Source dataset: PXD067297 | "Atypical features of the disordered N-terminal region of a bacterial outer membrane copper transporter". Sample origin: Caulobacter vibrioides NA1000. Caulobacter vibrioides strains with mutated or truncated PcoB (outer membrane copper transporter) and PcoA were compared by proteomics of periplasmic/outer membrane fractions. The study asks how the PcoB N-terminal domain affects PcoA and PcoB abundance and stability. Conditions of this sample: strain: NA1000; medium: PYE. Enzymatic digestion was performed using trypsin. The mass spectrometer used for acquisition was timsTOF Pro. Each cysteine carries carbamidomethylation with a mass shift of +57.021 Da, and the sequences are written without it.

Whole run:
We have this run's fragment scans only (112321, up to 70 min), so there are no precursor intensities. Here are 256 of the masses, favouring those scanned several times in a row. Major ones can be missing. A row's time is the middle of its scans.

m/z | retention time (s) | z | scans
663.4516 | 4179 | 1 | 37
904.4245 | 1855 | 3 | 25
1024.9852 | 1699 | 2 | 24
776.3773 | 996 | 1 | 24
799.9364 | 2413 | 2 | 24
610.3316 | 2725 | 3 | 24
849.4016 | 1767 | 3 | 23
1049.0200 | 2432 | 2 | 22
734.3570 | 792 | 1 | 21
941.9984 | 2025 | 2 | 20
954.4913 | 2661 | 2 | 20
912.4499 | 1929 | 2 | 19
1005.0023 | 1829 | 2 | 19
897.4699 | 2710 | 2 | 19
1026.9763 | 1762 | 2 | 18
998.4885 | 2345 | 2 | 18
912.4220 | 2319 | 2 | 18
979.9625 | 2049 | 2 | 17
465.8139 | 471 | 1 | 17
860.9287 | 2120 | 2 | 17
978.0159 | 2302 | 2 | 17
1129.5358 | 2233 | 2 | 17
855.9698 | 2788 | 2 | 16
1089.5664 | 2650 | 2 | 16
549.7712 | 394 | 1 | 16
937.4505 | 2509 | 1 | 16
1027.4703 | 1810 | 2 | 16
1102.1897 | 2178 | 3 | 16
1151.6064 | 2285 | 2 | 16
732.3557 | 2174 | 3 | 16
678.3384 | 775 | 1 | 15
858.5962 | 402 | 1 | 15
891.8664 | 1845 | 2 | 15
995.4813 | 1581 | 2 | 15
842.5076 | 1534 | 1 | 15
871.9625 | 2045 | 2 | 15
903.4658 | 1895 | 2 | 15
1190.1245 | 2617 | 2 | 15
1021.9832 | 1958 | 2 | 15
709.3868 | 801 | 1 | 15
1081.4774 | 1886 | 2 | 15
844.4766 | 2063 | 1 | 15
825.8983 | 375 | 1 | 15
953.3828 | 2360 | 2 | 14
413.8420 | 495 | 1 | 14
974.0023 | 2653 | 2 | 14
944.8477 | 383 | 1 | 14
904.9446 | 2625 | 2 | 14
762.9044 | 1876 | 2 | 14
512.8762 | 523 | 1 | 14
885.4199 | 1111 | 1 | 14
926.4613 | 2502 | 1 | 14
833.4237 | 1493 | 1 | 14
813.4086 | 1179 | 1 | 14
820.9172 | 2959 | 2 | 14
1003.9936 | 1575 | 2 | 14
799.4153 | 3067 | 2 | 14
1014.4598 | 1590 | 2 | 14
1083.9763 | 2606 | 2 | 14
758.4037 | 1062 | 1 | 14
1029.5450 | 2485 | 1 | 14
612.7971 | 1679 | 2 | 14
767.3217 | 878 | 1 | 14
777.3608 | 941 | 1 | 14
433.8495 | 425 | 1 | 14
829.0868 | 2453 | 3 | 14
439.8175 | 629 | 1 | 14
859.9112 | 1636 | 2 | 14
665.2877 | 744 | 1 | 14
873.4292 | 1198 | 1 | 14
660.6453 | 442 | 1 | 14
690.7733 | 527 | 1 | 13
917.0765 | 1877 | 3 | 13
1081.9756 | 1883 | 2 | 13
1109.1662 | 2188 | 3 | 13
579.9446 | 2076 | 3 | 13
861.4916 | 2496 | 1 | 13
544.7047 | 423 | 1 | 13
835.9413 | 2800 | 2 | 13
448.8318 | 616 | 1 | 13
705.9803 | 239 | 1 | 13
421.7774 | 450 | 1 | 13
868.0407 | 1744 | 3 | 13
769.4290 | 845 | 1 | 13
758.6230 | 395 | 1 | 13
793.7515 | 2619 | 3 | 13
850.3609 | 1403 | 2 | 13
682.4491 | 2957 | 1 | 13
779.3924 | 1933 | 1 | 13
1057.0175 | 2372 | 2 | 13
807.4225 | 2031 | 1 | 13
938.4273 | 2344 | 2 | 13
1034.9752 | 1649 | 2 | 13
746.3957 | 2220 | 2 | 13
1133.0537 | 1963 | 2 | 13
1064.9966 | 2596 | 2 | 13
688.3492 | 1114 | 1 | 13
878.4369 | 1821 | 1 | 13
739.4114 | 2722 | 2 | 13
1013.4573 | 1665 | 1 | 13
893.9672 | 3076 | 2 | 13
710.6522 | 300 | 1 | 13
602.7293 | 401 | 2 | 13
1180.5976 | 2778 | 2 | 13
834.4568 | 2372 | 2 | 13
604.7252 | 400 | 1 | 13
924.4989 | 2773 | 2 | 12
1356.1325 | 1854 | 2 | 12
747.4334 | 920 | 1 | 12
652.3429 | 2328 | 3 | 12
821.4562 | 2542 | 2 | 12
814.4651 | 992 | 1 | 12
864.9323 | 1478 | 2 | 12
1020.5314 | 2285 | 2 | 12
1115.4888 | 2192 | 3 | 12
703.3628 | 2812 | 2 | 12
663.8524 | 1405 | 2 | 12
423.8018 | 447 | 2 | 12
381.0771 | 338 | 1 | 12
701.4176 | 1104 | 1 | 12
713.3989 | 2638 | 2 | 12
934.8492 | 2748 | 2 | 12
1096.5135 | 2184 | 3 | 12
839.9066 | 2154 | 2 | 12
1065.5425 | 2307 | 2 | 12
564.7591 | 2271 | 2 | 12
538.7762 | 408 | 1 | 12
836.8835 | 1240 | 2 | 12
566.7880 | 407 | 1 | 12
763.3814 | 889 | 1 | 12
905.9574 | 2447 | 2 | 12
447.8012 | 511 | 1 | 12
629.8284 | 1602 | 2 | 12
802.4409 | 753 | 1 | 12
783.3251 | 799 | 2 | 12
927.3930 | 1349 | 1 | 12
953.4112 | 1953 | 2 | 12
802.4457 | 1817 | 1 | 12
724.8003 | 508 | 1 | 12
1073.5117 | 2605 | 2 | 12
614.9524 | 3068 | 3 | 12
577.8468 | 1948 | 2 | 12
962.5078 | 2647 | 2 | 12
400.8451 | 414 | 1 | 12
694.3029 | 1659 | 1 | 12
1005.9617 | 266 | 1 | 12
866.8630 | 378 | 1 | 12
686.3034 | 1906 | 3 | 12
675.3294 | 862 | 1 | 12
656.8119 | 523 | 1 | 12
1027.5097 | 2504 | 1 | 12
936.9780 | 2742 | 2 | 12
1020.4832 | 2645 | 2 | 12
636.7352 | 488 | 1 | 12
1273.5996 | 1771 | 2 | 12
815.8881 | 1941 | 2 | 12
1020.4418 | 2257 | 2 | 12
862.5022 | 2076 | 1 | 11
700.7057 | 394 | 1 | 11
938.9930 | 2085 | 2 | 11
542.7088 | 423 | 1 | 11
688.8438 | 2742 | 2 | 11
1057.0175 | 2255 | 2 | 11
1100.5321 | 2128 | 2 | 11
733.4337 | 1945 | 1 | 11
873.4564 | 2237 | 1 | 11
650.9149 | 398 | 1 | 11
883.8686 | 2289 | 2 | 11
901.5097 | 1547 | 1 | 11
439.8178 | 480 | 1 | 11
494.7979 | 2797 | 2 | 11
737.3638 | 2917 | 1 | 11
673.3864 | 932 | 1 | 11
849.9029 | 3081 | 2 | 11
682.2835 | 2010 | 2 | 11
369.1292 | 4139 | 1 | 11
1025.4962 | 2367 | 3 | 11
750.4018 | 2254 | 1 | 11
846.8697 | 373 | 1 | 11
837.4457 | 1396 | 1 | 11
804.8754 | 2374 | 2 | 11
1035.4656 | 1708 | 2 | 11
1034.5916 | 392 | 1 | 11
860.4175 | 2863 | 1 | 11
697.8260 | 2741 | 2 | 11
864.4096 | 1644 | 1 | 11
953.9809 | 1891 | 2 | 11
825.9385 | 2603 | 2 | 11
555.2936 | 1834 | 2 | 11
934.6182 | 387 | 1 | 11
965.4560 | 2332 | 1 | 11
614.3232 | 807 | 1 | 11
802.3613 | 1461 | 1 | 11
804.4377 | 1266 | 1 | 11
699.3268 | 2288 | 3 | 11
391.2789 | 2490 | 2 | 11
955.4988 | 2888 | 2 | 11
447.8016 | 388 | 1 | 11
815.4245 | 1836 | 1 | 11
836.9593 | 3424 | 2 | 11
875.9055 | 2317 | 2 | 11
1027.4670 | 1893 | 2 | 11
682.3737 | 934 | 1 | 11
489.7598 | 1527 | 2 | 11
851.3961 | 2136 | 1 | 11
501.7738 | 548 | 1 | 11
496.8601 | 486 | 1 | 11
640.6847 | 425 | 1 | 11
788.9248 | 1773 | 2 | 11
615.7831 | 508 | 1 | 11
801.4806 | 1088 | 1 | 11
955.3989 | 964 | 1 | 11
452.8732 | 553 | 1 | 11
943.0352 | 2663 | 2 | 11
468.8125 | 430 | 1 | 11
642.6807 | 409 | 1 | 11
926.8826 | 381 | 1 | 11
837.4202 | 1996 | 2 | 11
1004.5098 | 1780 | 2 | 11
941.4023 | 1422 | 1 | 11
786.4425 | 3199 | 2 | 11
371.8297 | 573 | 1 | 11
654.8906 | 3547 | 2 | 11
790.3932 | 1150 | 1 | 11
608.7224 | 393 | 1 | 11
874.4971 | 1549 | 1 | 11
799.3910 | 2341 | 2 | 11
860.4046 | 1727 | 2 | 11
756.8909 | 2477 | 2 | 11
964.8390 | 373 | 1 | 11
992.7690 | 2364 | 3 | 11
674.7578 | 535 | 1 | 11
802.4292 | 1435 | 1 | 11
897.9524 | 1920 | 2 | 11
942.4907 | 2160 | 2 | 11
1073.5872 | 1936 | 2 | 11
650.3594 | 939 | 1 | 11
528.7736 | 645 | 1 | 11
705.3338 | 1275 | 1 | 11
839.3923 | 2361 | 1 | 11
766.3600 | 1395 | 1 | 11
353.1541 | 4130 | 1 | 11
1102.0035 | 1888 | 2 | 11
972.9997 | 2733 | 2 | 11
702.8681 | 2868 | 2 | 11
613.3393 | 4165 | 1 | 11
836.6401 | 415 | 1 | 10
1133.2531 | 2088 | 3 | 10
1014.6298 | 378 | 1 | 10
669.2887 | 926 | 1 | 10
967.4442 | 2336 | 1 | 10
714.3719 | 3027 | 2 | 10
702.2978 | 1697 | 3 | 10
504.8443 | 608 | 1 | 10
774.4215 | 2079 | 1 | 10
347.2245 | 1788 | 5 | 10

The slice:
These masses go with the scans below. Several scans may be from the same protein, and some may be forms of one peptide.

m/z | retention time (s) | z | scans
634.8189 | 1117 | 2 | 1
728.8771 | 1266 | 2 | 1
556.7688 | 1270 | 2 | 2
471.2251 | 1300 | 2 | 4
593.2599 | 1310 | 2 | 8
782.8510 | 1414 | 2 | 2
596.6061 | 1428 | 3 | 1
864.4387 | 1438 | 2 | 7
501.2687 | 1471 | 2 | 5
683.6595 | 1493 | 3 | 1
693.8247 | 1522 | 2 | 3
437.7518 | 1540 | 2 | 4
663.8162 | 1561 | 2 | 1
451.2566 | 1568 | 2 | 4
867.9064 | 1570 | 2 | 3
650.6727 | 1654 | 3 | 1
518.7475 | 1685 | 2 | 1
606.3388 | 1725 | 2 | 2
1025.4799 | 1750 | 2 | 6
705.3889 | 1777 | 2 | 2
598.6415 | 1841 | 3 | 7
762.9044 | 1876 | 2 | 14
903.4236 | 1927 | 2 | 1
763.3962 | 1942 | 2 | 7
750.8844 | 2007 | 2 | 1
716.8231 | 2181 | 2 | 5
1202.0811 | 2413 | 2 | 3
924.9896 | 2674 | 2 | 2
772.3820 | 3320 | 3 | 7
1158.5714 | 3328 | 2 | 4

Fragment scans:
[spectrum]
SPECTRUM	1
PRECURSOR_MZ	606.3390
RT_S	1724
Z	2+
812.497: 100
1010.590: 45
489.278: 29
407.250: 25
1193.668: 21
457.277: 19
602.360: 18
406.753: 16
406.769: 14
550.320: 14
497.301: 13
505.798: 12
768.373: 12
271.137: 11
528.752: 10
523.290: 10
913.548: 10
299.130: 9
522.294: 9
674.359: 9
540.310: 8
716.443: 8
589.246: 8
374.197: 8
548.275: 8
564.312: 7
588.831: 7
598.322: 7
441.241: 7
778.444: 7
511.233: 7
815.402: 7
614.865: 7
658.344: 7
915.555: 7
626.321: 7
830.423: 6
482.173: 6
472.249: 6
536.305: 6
Peak labels: 489.28 is y4, 602.36 is y5, 812.50 is y7, 406.75 is y7^2, 913.55 is y8, 457.28 is y8^2, 1010.59 is y9, 505.80 is y9^2, 299.13 is b3, 472.25 is y4-NH3, 540.31 is y10-H2O^2, 271.14 is a3
Candidates, best first:
- NSPTPLIQVSR	0.99
From: TonB-dependent outer membrane receptor ChvT (chvT, A0A0H3CCA6)

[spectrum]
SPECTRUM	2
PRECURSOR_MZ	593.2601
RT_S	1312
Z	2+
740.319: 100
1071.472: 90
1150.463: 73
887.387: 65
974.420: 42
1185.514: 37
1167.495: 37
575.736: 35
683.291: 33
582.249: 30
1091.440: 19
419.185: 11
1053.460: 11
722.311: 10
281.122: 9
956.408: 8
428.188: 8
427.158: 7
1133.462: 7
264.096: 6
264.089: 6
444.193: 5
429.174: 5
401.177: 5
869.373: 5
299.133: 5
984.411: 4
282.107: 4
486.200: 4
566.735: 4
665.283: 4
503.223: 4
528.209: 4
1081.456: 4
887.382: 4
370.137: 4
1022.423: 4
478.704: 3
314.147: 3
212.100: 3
Peak labels: 419.19 is y3, 582.25 is y4, 683.29 is y5, 740.32 is y6, 887.39 is y7, 444.19 is y7^2, 974.42 is y8, 1071.47 is y9, 212.10 is b2, 299.13 is b3, 503.22 is b5, 401.18 is y3-H2O, 665.28 is y5-H2O, 722.31 is y6-H2O, 869.37 is y7-H2O, 956.41 is y8-H2O, 478.70 is y8-H2O^2, 1053.46 is y9-H2O, 281.12 is b3-H2O, 282.11 is b3-NH3, 428.19 is b4-H2O, 429.17 is b4-NH3, 486.20 is b5-NH3, 1185.51 is parent
Candidates, best first:
- NPSFGTYRDE	0.99
From: TonB-dependent outer membrane receptor ChvT (chvT, A0A0H3CCA6)

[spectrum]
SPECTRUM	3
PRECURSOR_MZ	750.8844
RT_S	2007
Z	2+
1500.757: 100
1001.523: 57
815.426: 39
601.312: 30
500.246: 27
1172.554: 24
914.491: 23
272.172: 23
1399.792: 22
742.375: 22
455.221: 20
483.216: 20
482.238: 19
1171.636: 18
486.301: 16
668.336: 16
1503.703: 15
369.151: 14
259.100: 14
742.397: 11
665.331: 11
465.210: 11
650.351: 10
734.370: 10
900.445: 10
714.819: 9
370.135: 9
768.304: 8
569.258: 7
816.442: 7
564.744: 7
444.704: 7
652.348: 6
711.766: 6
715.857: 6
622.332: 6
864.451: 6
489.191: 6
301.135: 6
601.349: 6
Peak labels: 272.17 is y2, 486.30 is y4, 815.43 is y7, 914.49 is y8, 1001.52 is y9, 1171.64 is y11, 650.35 is y13^2, 259.10 is b3, 500.25 is b6, 900.45 is b10, 369.15 is b5-H2O, 370.14 is b5-NH3, 482.24 is b6-H2O, 483.22 is b6-NH3, 569.26 is b7-H2O, 668.34 is b8-H2O, 742.38 is parent-NH3^2, 1500.76 is parent
Candidates, best first:
- SNGAGLSVDVDTIPR	0.99
From: TonB-dependent outer membrane receptor ChvT (chvT, A0A0H3CCA6)

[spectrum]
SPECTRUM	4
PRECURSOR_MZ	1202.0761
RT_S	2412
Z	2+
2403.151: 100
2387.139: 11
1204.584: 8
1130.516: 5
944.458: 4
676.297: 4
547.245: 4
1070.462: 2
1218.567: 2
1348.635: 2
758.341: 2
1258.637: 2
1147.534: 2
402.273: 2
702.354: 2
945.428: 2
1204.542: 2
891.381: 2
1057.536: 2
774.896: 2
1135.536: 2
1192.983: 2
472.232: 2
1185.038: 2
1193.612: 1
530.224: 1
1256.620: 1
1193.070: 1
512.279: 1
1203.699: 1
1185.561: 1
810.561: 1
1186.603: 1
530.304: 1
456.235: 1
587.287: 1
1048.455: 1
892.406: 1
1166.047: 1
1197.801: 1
Peak labels: 530.30 is y4, 702.35 is y6, 944.46 is y8, 1057.54 is y9, 1256.62 is y11, 547.25 is b5, 676.30 is b6, 1048.46 is b10, 1147.53 is b11, 1218.57 is b12, 530.22 is b5-NH3, 758.34 is b7-NH3, 1130.52 is b11-NH3, 1193.07 is parent-H2O^2, 2403.15 is parent
Candidates, best first:
- NFDGLEVDGTVAQINQDGQLNR	0.90
From: TonB-dependent outer membrane receptor ChvT (chvT, A0A0H3CCA6)

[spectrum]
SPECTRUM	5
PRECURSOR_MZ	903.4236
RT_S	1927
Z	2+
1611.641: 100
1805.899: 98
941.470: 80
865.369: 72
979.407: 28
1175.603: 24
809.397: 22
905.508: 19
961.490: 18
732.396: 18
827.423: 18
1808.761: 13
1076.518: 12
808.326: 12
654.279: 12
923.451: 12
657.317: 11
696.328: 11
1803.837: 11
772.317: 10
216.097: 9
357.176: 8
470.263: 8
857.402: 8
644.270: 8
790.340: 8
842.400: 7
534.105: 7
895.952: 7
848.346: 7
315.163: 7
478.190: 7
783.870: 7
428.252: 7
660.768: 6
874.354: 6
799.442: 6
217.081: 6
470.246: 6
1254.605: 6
Peak labels: 654.28 is y6, 865.37 is y8, 979.41 is y9, 315.16 is b3, 428.25 is b4, 657.32 is b7, 827.42 is b9, 941.47 is b10, 848.35 is y8-NH3, 696.33 is b8-H2O, 923.45 is b10-H2O, 478.19 is internal NTDF
Candidates, best first:
- VTNIGGDGLNPNTDFSQG	0.90
From: TonB-dependent outer membrane receptor ChvT (chvT, A0A0H3CCA6)

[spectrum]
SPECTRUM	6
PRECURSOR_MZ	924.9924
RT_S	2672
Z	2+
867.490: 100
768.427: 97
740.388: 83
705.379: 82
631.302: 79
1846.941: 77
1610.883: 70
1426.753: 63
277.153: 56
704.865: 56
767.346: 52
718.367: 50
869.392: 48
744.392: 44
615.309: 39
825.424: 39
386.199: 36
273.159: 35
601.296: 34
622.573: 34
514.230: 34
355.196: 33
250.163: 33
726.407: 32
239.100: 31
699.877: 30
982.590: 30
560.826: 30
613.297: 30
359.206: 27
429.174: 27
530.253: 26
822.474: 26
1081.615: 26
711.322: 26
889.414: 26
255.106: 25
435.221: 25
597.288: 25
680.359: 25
Peak labels: 239.10 is y2, 711.32 is y7, 869.39 is y9, 768.43 is b7, 867.49 is b8, 1081.62 is b10, 1426.75 is b14, 1610.88 is b16, 386.20 is internal NSAL, 435.22 is internal SALY
Candidates, best first:
- LLIQNGEVITGSNSALYG	0.85
From: TonB-dependent outer membrane receptor ChvT (chvT, A0A0H3CCA6)

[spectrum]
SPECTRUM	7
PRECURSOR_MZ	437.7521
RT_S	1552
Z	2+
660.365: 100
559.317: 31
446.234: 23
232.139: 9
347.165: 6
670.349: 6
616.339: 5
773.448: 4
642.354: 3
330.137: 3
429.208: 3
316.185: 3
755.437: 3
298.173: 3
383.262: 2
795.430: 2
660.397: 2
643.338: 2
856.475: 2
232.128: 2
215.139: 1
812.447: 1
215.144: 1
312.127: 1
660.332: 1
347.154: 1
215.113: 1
Peak labels: 232.14 is y2, 347.17 is y3, 446.23 is y4, 559.32 is y5, 660.37 is y6, 773.45 is y7, 215.14 is b2, 316.19 is b3, 215.11 is y2-NH3, 330.14 is y3-NH3, 429.21 is y4-NH3, 642.35 is y6-H2O, 643.34 is y6-NH3, 755.44 is y7-H2O, 298.17 is b3-H2O
Candidates, best first:
- TLTLVDGR	0.99
From: TonB-dependent outer membrane receptor ChvT (chvT, A0A0H3CCA6)

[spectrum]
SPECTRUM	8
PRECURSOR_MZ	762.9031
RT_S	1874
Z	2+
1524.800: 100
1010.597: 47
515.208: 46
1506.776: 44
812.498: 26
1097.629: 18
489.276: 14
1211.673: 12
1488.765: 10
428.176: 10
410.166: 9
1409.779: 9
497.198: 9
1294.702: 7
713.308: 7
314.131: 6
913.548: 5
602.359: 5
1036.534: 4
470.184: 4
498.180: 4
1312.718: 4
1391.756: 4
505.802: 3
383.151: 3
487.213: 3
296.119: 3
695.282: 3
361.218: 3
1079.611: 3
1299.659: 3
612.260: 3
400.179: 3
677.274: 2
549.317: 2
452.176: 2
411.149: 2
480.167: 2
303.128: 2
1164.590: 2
Against scan 1, this peptide measures about 313.13 Da heavier. The peaks in common include scan 1's y4, y5, y7, y8, y9 and y9^2. Moved by the same mass: scan 1's b3 to 612.26 (b6 here).
Peak labels: 361.22 is y3, 489.28 is y4, 602.36 is y5, 812.50 is y7, 913.55 is y8, 1010.60 is y9, 505.80 is y9^2, 1097.63 is y10, 549.32 is y10^2, 1211.67 is y11, 1312.72 is y12, 1409.78 is y13, 314.13 is b3, 428.18 is b4, 515.21 is b5, 612.26 is b6, 713.31 is b7, 1036.53 is b10, 1164.59 is b11, 1079.61 is y10-H2O, 1294.70 is y12-H2O, 1391.76 is y13-H2O, 410.17 is b4-H2O, 411.15 is b4-NH3, 497.20 is b5-H2O, 498.18 is b5-NH3, 400.18 is a4, 487.21 is a5, 1524.80 is parent, 303.13 is internal TNS
Candidates, best first:
- DPTNSPTPLIQVSR	0.99
From: TonB-dependent outer membrane receptor ChvT (chvT, A0A0H3CCA6)

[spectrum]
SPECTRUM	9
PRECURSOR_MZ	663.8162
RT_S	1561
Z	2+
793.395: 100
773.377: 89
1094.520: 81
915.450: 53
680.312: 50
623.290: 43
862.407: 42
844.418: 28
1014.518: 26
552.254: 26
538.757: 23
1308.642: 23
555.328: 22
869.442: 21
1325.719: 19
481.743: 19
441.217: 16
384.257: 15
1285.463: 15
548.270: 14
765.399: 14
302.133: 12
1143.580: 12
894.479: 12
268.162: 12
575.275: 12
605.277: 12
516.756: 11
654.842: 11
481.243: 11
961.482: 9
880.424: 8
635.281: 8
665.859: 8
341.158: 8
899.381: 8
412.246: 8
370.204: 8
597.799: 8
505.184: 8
Peak labels: 552.25 is b6, 623.29 is b7, 680.31 is b8, 793.40 is b9, 880.42 is b10, 1094.52 is b12, 605.28 is b7-H2O, 862.41 is b10-H2O, 961.48 is b11-H2O, 481.24 is b11-H2O^2, 481.74 is b11-NH3^2, 538.76 is b12-H2O^2, 765.40 is a9, 302.13 is internal SVD
Candidates, best first:
- HVGSNGAGLSVDVD	0.90
From: TonB-dependent outer membrane receptor ChvT (chvT, A0A0H3CCA6)

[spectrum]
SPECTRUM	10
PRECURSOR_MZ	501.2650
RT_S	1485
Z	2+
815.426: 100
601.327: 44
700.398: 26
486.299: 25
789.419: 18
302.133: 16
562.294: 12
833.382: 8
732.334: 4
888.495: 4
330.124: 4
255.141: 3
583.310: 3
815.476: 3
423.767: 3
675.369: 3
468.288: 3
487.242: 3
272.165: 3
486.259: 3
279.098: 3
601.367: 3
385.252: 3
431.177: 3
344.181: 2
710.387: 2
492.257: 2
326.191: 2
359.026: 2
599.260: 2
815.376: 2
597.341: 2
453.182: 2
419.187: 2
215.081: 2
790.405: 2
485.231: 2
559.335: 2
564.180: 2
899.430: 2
Relative to scan 3, this peptide measures about 499.24 Da lighter. Recurring here: scan 3's y2, y4 and y7.
Peak labels: 272.17 is y2, 385.25 is y3, 486.30 is y4, 601.33 is y5, 700.40 is y6, 815.43 is y7, 302.13 is b3, 255.14 is y2-NH3, 468.29 is y4-H2O, 583.31 is y5-H2O, 599.26 is b6-H2O, 492.26 is parent-H2O^2, 431.18 is internal DVDT
Candidates, best first:
- SVDVDTIPR	0.99
From: TonB-dependent outer membrane receptor ChvT (chvT, A0A0H3CCA6)

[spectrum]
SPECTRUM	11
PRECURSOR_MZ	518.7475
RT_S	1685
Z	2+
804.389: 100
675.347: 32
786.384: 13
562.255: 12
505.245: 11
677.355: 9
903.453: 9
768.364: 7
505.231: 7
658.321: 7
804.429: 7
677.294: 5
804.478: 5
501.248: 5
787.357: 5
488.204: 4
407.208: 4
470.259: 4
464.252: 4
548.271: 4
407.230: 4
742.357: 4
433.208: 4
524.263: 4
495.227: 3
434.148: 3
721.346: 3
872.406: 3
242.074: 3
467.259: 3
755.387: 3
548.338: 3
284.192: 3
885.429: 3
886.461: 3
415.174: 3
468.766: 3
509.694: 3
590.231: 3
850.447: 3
Peak labels: 505.25 is b4, 562.26 is b5, 675.35 is b6, 804.39 is b7, 903.45 is b8, 658.32 is b6-NH3, 786.38 is b7-H2O, 787.36 is b7-NH3, 433.21 is internal FDGL
Candidates, best first:
- KNFDGLEVD	0.95
From: TonB-dependent outer membrane receptor ChvT (chvT, A0A0H3CCA6)

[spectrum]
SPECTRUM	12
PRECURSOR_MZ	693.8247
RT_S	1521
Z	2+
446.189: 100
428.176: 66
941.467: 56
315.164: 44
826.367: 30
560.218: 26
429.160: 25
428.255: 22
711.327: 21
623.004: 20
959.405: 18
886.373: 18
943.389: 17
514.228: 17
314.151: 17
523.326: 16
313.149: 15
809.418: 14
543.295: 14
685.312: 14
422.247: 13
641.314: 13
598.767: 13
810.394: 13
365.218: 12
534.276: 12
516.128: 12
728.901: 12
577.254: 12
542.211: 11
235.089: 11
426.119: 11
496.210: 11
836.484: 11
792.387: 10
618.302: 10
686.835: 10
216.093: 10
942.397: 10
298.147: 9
Relative to scan 5, this peptide measures about 419.20 Da lighter. Shared peaks include scan 5's b3, b4 and b10.
Peak labels: 235.09 is y2, 446.19 is y4, 959.41 is y10, 315.16 is b3, 428.26 is b4, 941.47 is b10, 428.18 is y4-H2O, 429.16 is y4-NH3, 542.21 is y5-H2O, 942.40 is y10-NH3, 809.42 is b9-H2O, 810.39 is b9-NH3, 685.31 is parent-NH3^2, 313.15 is internal PNT
Candidates, best first:
- VTNIGGDGLNPNTD	0.65
From: TonB-dependent outer membrane receptor ChvT (chvT, A0A0H3CCA6), if the peptide is right

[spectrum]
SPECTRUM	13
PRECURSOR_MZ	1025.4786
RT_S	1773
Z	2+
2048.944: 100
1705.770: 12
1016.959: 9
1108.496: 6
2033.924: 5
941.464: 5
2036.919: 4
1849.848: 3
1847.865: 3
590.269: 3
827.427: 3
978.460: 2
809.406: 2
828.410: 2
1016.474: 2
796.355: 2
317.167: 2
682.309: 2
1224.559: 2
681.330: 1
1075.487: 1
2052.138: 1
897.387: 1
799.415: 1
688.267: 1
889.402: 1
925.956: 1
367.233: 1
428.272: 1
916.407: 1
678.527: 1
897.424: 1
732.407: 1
Peak labels: 681.33 is y6, 796.36 is y7, 1108.50 is y10, 827.43 is b9, 941.46 is b10, 916.41 is y18-NH3^2, 809.41 is b9-H2O, 1016.47 is parent-NH3^2, 2048.94 is parent
Candidates, best first:
- VTNIGGDGLNPNTDFSQGSR as its M+1 isotope	0.80
From: TonB-dependent outer membrane receptor ChvT (chvT, A0A0H3CCA6), if the peptide is right

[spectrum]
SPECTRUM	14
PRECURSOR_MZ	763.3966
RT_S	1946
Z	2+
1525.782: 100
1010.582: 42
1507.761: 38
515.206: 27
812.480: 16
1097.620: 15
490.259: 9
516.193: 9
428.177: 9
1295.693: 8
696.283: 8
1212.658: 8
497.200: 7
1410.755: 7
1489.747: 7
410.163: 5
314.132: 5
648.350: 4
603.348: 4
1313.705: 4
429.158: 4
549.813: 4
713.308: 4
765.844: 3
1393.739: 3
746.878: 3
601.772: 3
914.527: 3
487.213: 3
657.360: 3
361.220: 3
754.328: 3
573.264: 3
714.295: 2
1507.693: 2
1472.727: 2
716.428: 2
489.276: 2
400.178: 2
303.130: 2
Relative to scan 8, this peptide measures about 0.99 Da heavier. Shared peaks include that scan's b3, b4, b5, b7 and y3. Moved by the same mass, divided by the ion's charge: that scan's y4 to 490.26, y5 to 603.35, y8 to 914.53, y10^2 to 549.81, y11 to 1212.66.
Peak labels: 361.22 is y3, 490.26 is y4, 603.35 is y5, 716.43 is y6, 914.53 is y8, 549.81 is y10^2, 1212.66 is y11, 1313.71 is y12, 657.36 is y12^2, 1410.76 is y13, 314.13 is b3, 428.18 is b4, 515.21 is b5, 713.31 is b7, 1295.69 is y12-H2O, 648.35 is y12-H2O^2, 1393.74 is y13-NH3, 410.16 is b4-H2O, 497.20 is b5-H2O, 696.28 is b7-NH3, 487.21 is a5, 1525.78 is parent, 303.13 is internal TNS
Candidates, best first:
- DPTNSPTPLIQ(+0.98)VSR	0.98
From: TonB-dependent outer membrane receptor ChvT (chvT, A0A0H3CCA6)

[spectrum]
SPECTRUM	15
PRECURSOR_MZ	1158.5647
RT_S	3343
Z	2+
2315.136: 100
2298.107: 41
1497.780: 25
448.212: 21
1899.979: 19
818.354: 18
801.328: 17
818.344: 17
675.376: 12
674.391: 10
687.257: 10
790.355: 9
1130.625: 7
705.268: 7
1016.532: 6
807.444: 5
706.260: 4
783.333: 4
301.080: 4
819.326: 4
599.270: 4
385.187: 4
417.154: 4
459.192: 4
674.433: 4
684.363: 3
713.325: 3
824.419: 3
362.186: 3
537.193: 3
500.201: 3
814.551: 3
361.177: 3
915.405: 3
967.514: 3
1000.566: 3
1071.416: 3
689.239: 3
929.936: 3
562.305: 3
Peak labels: 361.18 is y3, 448.21 is y4, 674.39 is y6, 1016.53 is y9, 1497.78 is y14, 417.15 is b4, 705.27 is b7, 818.35 is b8, 915.41 is b9, 687.26 is b7-H2O, 801.33 is b8-NH3, 790.36 is a8, 2315.14 is parent
Candidates, best first:
- DSDVSNSLPDGVLDNILISDAR as its M+1 isotope	0.55
- DSDVSN(+0.98)SLPDGVLDNILISDAR	0.15
From: TonB-dependent outer membrane receptor ChvT (chvT, A0A0H3CCA6), if the peptide is right

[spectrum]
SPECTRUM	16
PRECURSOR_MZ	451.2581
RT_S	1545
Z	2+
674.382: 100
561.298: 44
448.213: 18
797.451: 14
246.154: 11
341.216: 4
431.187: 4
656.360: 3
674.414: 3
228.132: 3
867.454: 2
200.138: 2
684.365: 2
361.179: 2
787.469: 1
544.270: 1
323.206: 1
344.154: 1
Peak labels: 246.15 is y2, 361.18 is y3, 448.21 is y4, 561.30 is y5, 674.38 is y6, 787.47 is y7, 228.13 is b2, 341.22 is b3, 656.36 is b6, 344.15 is y3-NH3, 431.19 is y4-NH3, 544.27 is y5-NH3, 323.21 is b3-H2O, 200.14 is a2
Candidates, best first:
- NILISDAR	0.99
From: TonB-dependent outer membrane receptor ChvT (chvT, A0A0H3CCA6)

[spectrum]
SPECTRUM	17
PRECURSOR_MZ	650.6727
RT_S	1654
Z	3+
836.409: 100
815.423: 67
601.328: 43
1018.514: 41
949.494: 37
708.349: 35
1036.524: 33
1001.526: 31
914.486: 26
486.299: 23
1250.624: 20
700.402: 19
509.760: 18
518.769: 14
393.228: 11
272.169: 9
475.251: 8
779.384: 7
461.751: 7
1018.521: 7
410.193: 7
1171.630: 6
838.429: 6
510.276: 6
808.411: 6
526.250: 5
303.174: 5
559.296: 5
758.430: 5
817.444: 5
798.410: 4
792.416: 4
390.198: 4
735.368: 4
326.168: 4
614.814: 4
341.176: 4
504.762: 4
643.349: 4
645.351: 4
Compared with scan 3, the neutral mass is about 449.24 Da heavier. The peaks in common include that scan's y2, y4, y7, y8, y9 and y11. Moved by the same mass: scan 3's b3 to 708.35 (b7 here), b6 to 949.49 (b10 here).
Peak labels: 272.17 is y2, 486.30 is y4, 601.33 is y5, 700.40 is y6, 815.42 is y7, 914.49 is y8, 1001.53 is y9, 1171.63 is y11, 326.17 is b6^2, 708.35 is b7, 779.38 is b8, 390.20 is b8^2, 836.41 is b9, 949.49 is b10, 475.25 is b10^2, 1036.52 is b11, 518.77 is b11^2, 1250.62 is b13, 798.41 is y7-NH3, 410.19 is b9-NH3^2, 1018.52 is b11-H2O, 509.76 is b11-H2O^2, 559.30 is b12-H2O^2, 808.41 is a9
Candidates, best first:
- RHVGSNGAGLSVDVDTIPR	0.99
From: TonB-dependent outer membrane receptor ChvT (chvT, A0A0H3CCA6)

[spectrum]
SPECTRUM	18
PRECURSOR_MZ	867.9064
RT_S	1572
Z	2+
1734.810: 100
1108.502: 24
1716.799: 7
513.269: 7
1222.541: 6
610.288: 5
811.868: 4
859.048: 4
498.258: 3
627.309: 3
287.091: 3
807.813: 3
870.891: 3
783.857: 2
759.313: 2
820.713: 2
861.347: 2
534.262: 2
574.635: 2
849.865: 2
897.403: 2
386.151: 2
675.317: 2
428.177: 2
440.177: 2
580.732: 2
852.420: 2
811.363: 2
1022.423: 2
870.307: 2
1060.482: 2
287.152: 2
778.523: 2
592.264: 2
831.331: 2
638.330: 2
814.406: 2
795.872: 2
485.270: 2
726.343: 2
Peak labels: 534.26 is y5, 897.40 is y8, 1108.50 is y10, 1222.54 is y11, 811.36 is y16^2, 513.27 is b6, 627.31 is b7, 610.29 is b7-NH3, 485.27 is a6, 1734.81 is parent, 428.18 is internal PNTD, 811.87 is y16^2 M+1
Candidates, best first:
- IGGDGLNPNTDFSQGSR	0.90
From: TonB-dependent outer membrane receptor ChvT (chvT, A0A0H3CCA6)

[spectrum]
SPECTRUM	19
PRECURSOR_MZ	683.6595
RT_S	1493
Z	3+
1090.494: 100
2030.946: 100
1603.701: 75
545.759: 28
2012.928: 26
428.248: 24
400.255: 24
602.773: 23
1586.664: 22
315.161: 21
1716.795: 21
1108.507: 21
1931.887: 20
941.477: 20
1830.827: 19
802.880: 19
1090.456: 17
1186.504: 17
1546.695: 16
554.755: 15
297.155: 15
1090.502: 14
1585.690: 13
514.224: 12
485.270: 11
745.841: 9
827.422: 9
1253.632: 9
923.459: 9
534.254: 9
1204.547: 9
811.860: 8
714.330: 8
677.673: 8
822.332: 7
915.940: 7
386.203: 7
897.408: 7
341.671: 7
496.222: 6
Relative to scan 5, the neutral mass is about 243.12 Da heavier. Recurring here: that scan's b3, b4, b9 and b10. Shifted by that mass: scan 5's y6 to 897.41 (y8 here), y8 to 1108.51 (y10 here).
Peak labels: 534.25 is y5, 897.41 is y8, 1108.51 is y10, 554.76 is y10^2, 315.16 is b3, 428.25 is b4, 485.27 is b5, 714.33 is b8, 827.42 is b9, 941.48 is b10, 1253.63 is b13, 1090.49 is y10-H2O, 545.76 is y10-H2O^2, 1204.55 is y11-H2O, 602.77 is y11-H2O^2, 745.84 is y14-NH3^2, 1546.70 is y15-H2O, 1603.70 is y16-H2O, 1716.80 is y17-H2O, 1830.83 is y18-H2O, 1931.89 is y19-H2O, 297.16 is b3-H2O, 923.46 is b10-H2O, 1585.69 is b16-NH3, 400.26 is a4, 386.20 is internal TNIG
Candidates, best first:
- VTNIGGDGLNPNTDFSQGSR	0.90
From: TonB-dependent outer membrane receptor ChvT (chvT, A0A0H3CCA6)

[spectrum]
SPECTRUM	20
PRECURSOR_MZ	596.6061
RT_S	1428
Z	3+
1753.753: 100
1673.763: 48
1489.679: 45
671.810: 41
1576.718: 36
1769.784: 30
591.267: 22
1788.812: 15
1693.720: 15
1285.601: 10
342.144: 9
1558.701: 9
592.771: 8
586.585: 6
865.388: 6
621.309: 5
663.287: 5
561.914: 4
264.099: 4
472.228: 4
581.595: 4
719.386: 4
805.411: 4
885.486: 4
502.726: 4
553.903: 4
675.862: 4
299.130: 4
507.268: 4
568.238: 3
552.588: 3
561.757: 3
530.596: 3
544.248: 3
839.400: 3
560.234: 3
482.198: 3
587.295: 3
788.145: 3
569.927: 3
Against scan 2, this peptide measures about 602.29 Da heavier. Shared peaks include scan 2's b3. Shifted by that mass: that scan's y5 to 1285.60 (y10 here), y7 to 1489.68 (y12 here), y8 to 1576.72 (y13 here), y9 to 1673.76 (y14 here).
Peak labels: 507.27 is y4, 621.31 is y5, 865.39 is y7, 592.77 is y9^2, 1285.60 is y10, 671.81 is y11^2, 1489.68 is y12, 1576.72 is y13, 1673.76 is y14, 299.13 is b3, 502.73 is y8-NH3^2, 663.29 is y11-NH3^2, 1558.70 is y13-H2O
Candidates, best first:
- NPSFGTYRDENGFQR	0.99
From: TonB-dependent outer membrane receptor ChvT (chvT, A0A0H3CCA6)

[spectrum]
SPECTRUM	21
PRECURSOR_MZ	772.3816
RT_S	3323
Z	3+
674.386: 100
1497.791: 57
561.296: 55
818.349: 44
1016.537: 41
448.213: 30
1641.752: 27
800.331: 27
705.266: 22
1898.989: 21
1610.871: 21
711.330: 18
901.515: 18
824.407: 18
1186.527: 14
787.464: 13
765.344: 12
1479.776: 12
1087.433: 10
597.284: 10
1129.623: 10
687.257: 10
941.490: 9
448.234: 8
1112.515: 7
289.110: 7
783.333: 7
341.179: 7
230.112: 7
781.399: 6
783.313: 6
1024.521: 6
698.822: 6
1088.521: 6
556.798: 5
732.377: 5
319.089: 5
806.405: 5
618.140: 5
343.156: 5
Relative to scan 16, this peptide measures about 1413.62 Da heavier. Recurring here: scan 16's y4, y5, y6 and y7. Shifted by that mass: that scan's b2 to 1641.75 (b16 here).
Peak labels: 448.21 is y4, 561.30 is y5, 674.39 is y6, 787.46 is y7, 901.52 is y8, 1016.54 is y9, 1129.62 is y10, 1497.79 is y14, 1610.87 is y15, 1898.99 is y18, 705.27 is b7, 818.35 is b8, 1087.43 is b11, 1186.53 is b12, 1641.75 is b16, 556.80 is y10-NH3^2, 1479.78 is y14-H2O, 941.49 is y18-NH3^2, 687.26 is b7-H2O, 800.33 is b8-H2O, 597.28 is internal PDGVLD
Candidates, best first:
- DSDVSNSLPDGVLDNILISDAR	0.99
From: TonB-dependent outer membrane receptor ChvT (chvT, A0A0H3CCA6)

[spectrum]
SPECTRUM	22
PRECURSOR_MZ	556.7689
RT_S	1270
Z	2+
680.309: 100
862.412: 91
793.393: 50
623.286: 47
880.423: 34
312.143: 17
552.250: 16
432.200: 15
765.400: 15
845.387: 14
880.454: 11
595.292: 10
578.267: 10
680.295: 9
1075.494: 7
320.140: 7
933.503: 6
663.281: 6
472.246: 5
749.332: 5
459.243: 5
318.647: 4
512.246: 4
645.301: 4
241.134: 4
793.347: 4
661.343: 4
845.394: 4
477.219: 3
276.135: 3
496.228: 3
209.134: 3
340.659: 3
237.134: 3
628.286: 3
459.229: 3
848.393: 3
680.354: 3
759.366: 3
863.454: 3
Compared with scan 9, the neutral mass is about 214.09 Da lighter. The peaks in common include that scan's b6, b7, b8, b9 and b10.
Peak labels: 320.14 is y3, 237.13 is b2, 552.25 is b6, 623.29 is b7, 312.14 is b7^2, 680.31 is b8, 340.66 is b8^2, 793.39 is b9, 880.42 is b10, 477.22 is b5-H2O, 663.28 is b8-NH3, 862.41 is b10-H2O, 432.20 is b10-NH3^2, 595.29 is a7, 765.40 is a9
Candidates, best first:
- HVGSNGAGLSVD	0.99
From: TonB-dependent outer membrane receptor ChvT (chvT, A0A0H3CCA6)

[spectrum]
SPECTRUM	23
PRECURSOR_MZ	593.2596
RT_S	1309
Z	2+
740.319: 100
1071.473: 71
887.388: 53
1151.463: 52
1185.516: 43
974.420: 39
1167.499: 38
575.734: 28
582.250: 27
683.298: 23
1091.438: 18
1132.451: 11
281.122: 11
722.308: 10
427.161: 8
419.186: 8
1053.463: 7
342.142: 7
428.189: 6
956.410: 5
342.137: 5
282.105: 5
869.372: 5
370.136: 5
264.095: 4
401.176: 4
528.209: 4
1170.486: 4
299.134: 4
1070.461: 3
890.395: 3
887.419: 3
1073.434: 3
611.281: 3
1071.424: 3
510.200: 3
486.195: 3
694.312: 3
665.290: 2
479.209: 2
The same precursor as scan 2 and at about the same time. Shared peaks include that scan's b3, y3, y4, y5, y6, y7, y8 and y9.
Peak labels: 419.19 is y3, 582.25 is y4, 683.30 is y5, 740.32 is y6, 887.39 is y7, 974.42 is y8, 1071.47 is y9, 299.13 is b3, 401.18 is y3-H2O, 665.29 is y5-H2O, 722.31 is y6-H2O, 869.37 is y7-H2O, 956.41 is y8-H2O, 1053.46 is y9-H2O, 281.12 is b3-H2O, 282.11 is b3-NH3, 428.19 is b4-H2O, 486.20 is b5-NH3, 1185.52 is parent
Candidates, best first:
- NPSFGTYRDE	0.99
From: TonB-dependent outer membrane receptor ChvT (chvT, A0A0H3CCA6)

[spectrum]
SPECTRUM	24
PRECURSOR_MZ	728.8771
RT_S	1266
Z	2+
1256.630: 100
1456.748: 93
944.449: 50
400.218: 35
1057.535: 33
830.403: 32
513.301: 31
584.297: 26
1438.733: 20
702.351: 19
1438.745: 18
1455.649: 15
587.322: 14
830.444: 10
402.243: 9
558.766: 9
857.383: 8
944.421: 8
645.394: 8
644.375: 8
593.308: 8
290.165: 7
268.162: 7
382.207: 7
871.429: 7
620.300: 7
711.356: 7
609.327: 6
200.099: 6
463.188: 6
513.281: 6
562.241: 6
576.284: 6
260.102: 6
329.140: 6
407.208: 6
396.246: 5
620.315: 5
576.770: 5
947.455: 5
Compared with scan 4, the neutral mass is about 946.40 Da lighter. Shared peaks include that scan's y6, y8, y9 and y11.
Peak labels: 402.24 is y3, 587.32 is y5, 702.35 is y6, 830.40 is y7, 944.45 is y8, 1057.54 is y9, 1256.63 is y11, 400.22 is b4, 513.30 is b5, 513.28 is y4-NH3, 584.30 is y10-H2O^2, 620.30 is y11-NH3^2, 382.21 is b4-H2O, 609.33 is b6-H2O, 1456.75 is parent
Candidates, best first:
- TVAQINQDGQLNR	0.99
From: TonB-dependent outer membrane receptor ChvT (chvT, A0A0H3CCA6)

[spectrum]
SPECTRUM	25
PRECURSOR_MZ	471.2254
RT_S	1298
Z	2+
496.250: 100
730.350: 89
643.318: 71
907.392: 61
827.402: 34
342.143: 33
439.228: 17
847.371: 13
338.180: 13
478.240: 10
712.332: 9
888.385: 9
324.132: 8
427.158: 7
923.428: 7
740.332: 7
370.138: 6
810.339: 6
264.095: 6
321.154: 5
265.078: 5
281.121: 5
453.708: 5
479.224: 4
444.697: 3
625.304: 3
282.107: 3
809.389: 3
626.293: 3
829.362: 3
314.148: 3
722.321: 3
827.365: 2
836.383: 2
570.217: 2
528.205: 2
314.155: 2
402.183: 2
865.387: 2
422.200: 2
Compared with scan 23, this peptide measures about 244.07 Da lighter. Moved by the same mass: scan 23's y4 to 338.18 (y2 here), y5 to 439.23 (y3 here), y6 to 496.25 (y4 here), y7 to 643.32 (y5 here), y8 to 730.35 (y6 here).
Peak labels: 338.18 is y2, 439.23 is y3, 496.25 is y4, 643.32 is y5, 730.35 is y6, 827.40 is y7, 321.15 is y2-NH3, 422.20 is y3-NH3, 478.24 is y4-H2O, 479.22 is y4-NH3, 625.30 is y5-H2O, 626.29 is y5-NH3, 712.33 is y6-H2O, 809.39 is y7-H2O, 281.12 is b3-H2O, 282.11 is b3-NH3
Candidates, best first:
- NPSFGTYR	0.99
From: TonB-dependent outer membrane receptor ChvT (chvT, A0A0H3CCA6)

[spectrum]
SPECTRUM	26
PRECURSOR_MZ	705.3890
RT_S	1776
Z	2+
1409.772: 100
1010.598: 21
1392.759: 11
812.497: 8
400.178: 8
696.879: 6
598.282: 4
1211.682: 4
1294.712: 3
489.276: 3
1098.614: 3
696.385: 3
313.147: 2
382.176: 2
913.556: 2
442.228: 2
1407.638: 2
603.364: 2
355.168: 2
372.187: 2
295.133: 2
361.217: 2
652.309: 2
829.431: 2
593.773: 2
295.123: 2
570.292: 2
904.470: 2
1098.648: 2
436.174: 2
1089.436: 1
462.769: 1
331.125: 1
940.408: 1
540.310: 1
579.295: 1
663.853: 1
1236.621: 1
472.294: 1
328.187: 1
Against scan 8, this peptide measures about 115.03 Da lighter. Recurring here: that scan's y3, y4, y7, y8, y9 and y11. Shifted by that mass: scan 8's b4 to 313.15 (b3 here), b5 to 400.18 (b4 here), b7 to 598.28 (b6 here).
Peak labels: 361.22 is y3, 489.28 is y4, 812.50 is y7, 913.56 is y8, 1010.60 is y9, 1211.68 is y11, 313.15 is b3, 400.18 is b4, 598.28 is b6, 540.31 is y10-H2O^2, 1294.71 is y12-H2O, 382.18 is b4-H2O, 904.47 is b9-NH3, 372.19 is a4, 696.39 is parent-H2O^2, 696.88 is parent-NH3^2, 1409.77 is parent
Candidates, best first:
- PTNSPTPLIQVSR	0.99
From: TonB-dependent outer membrane receptor ChvT (chvT, A0A0H3CCA6)

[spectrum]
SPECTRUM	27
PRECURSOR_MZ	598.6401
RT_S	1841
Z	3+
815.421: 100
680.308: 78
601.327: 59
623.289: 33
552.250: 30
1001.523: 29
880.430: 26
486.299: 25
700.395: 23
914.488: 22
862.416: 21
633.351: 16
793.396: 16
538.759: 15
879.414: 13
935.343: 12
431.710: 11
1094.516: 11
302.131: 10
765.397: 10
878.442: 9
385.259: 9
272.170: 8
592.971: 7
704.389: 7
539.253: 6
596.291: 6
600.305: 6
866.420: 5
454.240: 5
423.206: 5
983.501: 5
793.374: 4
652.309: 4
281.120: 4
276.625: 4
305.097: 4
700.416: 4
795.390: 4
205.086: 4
Relative to scan 17, the neutral mass is about 156.10 Da lighter. The peaks in common include scan 17's y2, y4, y5, y6, y7, y8 and y9. Shifted by that mass: that scan's b7 to 552.25 (b6 here), b8 to 623.29 (b7 here), b9 to 680.31 (b8 here), b10 to 793.40 (b9 here), b11 to 880.43 (b10 here).
Peak labels: 272.17 is y2, 385.26 is y3, 486.30 is y4, 601.33 is y5, 700.40 is y6, 815.42 is y7, 914.49 is y8, 1001.52 is y9, 552.25 is b6, 276.63 is b6^2, 623.29 is b7, 680.31 is b8, 793.40 is b9, 880.43 is b10, 1094.52 is b12, 983.50 is y9-H2O, 862.42 is b10-H2O, 431.71 is b10-H2O^2, 538.76 is b12-H2O^2, 539.25 is b12-NH3^2, 652.31 is a8, 765.40 is a9, 592.97 is parent-NH3^3, 302.13 is internal SVD
Candidates, best first:
- HVGSNGAGLSVDVDTIPR	0.99
From: TonB-dependent outer membrane receptor ChvT (chvT, A0A0H3CCA6)

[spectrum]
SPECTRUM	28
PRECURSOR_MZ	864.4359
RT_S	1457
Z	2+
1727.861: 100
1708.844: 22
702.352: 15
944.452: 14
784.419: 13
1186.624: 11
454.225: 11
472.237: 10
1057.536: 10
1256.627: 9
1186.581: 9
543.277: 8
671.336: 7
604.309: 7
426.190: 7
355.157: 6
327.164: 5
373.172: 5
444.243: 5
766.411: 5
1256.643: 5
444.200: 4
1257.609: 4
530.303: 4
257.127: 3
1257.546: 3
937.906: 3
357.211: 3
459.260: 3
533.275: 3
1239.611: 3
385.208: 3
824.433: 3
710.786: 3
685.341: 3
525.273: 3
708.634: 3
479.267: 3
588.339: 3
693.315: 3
Relative to scan 24, this peptide measures about 271.12 Da heavier. The peaks in common include scan 24's y6, y8, y9 and y11. Moved by the same mass: that scan's b4 to 671.34 (b7 here), b5 to 784.42 (b8 here).
Peak labels: 530.30 is y4, 702.35 is y6, 944.45 is y8, 1057.54 is y9, 1256.63 is y11, 373.17 is b4, 472.24 is b5, 543.28 is b6, 671.34 is b7, 784.42 is b8, 1239.61 is y11-NH3, 355.16 is b4-H2O, 454.23 is b5-H2O, 766.41 is b8-H2O, 444.24 is a5, 1727.86 is parent
Candidates, best first:
- VDGTVAQINQDGQLNR	0.90
From: TonB-dependent outer membrane receptor ChvT (chvT, A0A0H3CCA6)

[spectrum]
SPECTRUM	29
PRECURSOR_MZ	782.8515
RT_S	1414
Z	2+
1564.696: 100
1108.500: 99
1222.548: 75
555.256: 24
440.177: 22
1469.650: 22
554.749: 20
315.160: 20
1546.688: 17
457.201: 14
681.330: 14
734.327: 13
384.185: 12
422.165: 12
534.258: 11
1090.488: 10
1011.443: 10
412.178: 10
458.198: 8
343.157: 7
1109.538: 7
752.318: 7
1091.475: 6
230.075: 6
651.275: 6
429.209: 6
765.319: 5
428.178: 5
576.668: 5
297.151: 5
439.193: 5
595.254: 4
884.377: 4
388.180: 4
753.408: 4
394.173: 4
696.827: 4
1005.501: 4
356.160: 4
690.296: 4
Relative to scan 18, this peptide measures about 170.11 Da lighter. The peaks in common include that scan's y5, y10 and y11. Shifted by that mass: that scan's b6 to 343.16 (b4 here), b7 to 457.20 (b5 here).
Peak labels: 534.26 is y5, 681.33 is y6, 1011.44 is y9, 1108.50 is y10, 554.75 is y10^2, 1222.55 is y11, 696.83 is y13^2, 230.08 is b3, 343.16 is b4, 457.20 is b5, 884.38 is b9, 1090.49 is y10-H2O, 1091.48 is y10-NH3, 439.19 is b5-H2O, 440.18 is b5-NH3, 651.28 is b7-NH3, 752.32 is b8-NH3, 429.21 is a5, 1564.70 is parent, 428.18 is internal PNTD, 555.26 is y10^2 M+1
Candidates, best first:
- GDGLNPNTDFSQGSR	0.99
From: TonB-dependent outer membrane receptor ChvT (chvT, A0A0H3CCA6)

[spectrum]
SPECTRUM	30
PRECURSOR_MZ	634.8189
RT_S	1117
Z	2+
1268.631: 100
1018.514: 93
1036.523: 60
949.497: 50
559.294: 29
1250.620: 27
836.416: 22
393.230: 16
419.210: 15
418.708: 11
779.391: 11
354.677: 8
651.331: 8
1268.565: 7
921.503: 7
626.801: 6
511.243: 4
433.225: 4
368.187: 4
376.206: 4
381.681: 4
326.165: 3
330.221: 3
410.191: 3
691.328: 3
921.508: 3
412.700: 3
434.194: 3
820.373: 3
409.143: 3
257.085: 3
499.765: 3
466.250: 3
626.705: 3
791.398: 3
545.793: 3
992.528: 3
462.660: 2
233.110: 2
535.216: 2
Against scan 22, this peptide measures about 156.10 Da heavier. Shifted by that mass, divided by the ion's charge: that scan's b2 to 393.23 (b3 here), b7 to 779.39 (b8 here), b8 to 836.42 (b9 here), b8^2 to 418.71 (b9^2 here), b9 to 949.50 (b10 here).
Peak labels: 233.11 is y2, 433.23 is y4, 393.23 is b3, 651.33 is b6, 326.17 is b6^2, 354.68 is b7^2, 779.39 is b8, 836.42 is b9, 418.71 is b9^2, 949.50 is b10, 1036.52 is b11, 376.21 is b3-NH3, 691.33 is b7-NH3, 381.68 is b8-NH3^2, 410.19 is b9-NH3^2, 466.25 is b10-H2O^2, 1018.51 is b11-H2O, 559.29 is b12-H2O^2, 921.50 is a10, 1268.63 is parent
Candidates, best first:
- RHVGSNGAGLSVD	0.99
From: TonB-dependent outer membrane receptor ChvT (chvT, A0A0H3CCA6)

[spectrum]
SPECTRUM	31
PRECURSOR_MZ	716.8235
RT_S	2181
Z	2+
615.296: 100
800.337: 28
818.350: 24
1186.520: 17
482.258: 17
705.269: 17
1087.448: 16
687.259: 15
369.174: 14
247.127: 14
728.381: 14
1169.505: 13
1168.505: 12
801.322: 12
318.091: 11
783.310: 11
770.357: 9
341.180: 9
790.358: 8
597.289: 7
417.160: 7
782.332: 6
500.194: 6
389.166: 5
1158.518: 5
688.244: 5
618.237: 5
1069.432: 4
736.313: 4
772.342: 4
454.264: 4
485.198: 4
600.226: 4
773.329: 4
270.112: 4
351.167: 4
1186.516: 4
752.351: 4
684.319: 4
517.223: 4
Relative to scan 21, the neutral mass is about 882.49 Da lighter. Recurring here: scan 21's b7, b8, b11 and b12. Moved by the same mass: that scan's y10 to 247.13 (y2 here), y14 to 615.30 (y6 here), y15 to 728.38 (y7 here).
Peak labels: 247.13 is y2, 615.30 is y6, 728.38 is y7, 318.09 is b3, 417.16 is b4, 618.24 is b6, 705.27 is b7, 818.35 is b8, 1087.45 is b11, 1186.52 is b12, 597.29 is y6-H2O, 600.23 is b6-H2O, 687.26 is b7-H2O, 688.24 is b7-NH3, 800.34 is b8-H2O, 801.32 is b8-NH3, 1069.43 is b11-H2O, 1168.51 is b12-H2O, 1169.51 is b12-NH3, 389.17 is a4, 790.36 is a8, 1158.52 is a12, 369.17 is internal PDGV, 482.26 is internal PDGVL
Candidates, best first:
- DSDVSNSLPDGVLD	0.99
From: TonB-dependent outer membrane receptor ChvT (chvT, A0A0H3CCA6)

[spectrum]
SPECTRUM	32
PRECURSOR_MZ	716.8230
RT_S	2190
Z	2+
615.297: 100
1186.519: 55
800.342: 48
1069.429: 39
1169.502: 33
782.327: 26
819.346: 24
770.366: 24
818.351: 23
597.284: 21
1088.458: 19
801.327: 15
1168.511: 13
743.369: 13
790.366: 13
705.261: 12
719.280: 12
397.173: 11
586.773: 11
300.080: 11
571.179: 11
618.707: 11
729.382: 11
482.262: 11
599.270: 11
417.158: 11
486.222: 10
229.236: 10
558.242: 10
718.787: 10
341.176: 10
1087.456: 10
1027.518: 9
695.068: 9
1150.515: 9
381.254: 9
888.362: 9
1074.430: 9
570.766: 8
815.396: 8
The same precursor as scan 31 and at about the same time. Shared peaks include scan 31's b4, b7, b8, b11, b12 and y6.
Peak labels: 615.30 is y6, 417.16 is b4, 705.26 is b7, 818.35 is b8, 1087.46 is b11, 1186.52 is b12, 597.28 is y6-H2O, 300.08 is b3-H2O, 800.34 is b8-H2O, 801.33 is b8-NH3, 1069.43 is b11-H2O, 1168.51 is b12-H2O, 1169.50 is b12-NH3, 482.26 is internal PDGVL
Candidates, best first:
- DSDVSNSLPDGVLD	0.90
From: TonB-dependent outer membrane receptor ChvT (chvT, A0A0H3CCA6)

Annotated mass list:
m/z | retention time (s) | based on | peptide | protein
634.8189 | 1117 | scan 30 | RHVGSNGAGLSVD | chvT
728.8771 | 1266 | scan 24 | TVAQINQDGQLNR | chvT
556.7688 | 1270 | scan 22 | HVGSNGAGLSVD | chvT
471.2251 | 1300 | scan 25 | NPSFGTYR | chvT
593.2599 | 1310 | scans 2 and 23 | NPSFGTYRDE | chvT
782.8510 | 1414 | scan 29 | GDGLNPNTDFSQGSR | chvT
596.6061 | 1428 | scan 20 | NPSFGTYRDENGFQR | chvT
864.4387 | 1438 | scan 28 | VDGTVAQINQDGQLNR | chvT
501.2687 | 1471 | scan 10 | SVDVDTIPR | chvT
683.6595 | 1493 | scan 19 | VTNIGGDGLNPNTDFSQGSR | chvT
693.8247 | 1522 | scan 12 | VTNIGGDGLNPNTD (uncertain) | chvT, if the peptide is right
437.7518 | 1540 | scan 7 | TLTLVDGR | chvT
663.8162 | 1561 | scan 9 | HVGSNGAGLSVDVD | chvT
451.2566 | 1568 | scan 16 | NILISDAR | chvT
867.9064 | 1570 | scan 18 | IGGDGLNPNTDFSQGSR | chvT
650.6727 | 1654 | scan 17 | RHVGSNGAGLSVDVDTIPR | chvT
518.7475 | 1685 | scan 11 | KNFDGLEVD | chvT
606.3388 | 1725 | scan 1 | NSPTPLIQVSR | chvT
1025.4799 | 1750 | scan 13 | VTNIGGDGLNPNTDFSQGSR as its M+1 isotope (uncertain) | chvT, if the peptide is right
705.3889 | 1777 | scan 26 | PTNSPTPLIQVSR | chvT
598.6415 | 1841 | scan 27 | HVGSNGAGLSVDVDTIPR | chvT
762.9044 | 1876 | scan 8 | DPTNSPTPLIQVSR | chvT
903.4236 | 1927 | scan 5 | VTNIGGDGLNPNTDFSQG | chvT
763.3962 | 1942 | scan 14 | DPTNSPTPLIQ(+0.98)VSR | chvT
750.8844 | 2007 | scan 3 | SNGAGLSVDVDTIPR | chvT
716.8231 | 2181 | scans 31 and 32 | DSDVSNSLPDGVLD | chvT
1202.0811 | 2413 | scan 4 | NFDGLEVDGTVAQINQDGQLNR | chvT
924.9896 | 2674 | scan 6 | LLIQNGEVITGSNSALYG | chvT
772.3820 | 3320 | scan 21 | DSDVSNSLPDGVLDNILISDAR | chvT
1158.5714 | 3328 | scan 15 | DSDVSNSLPDGVLDNILISDAR as its M+1 isotope (uncertain) | chvT, if the peptide is right

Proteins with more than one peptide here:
- Scans 1, 2, 3, 4, 5, 6, 7, 8, 9, 10, 11, 14, 16, 17, 18, 19, 20, 21, 22, 23, 24, 25, 26, 27, 28, 29, 30, 31 and 32: 26 peptides of TonB-dependent outer membrane receptor ChvT (chvT, A0A0H3CCA6). These scans cover residues 54-67, 120-164, 178-200, 247-268 and 330-364 of its 1093 residues. Scans 12, 13 and 15 may belong here too.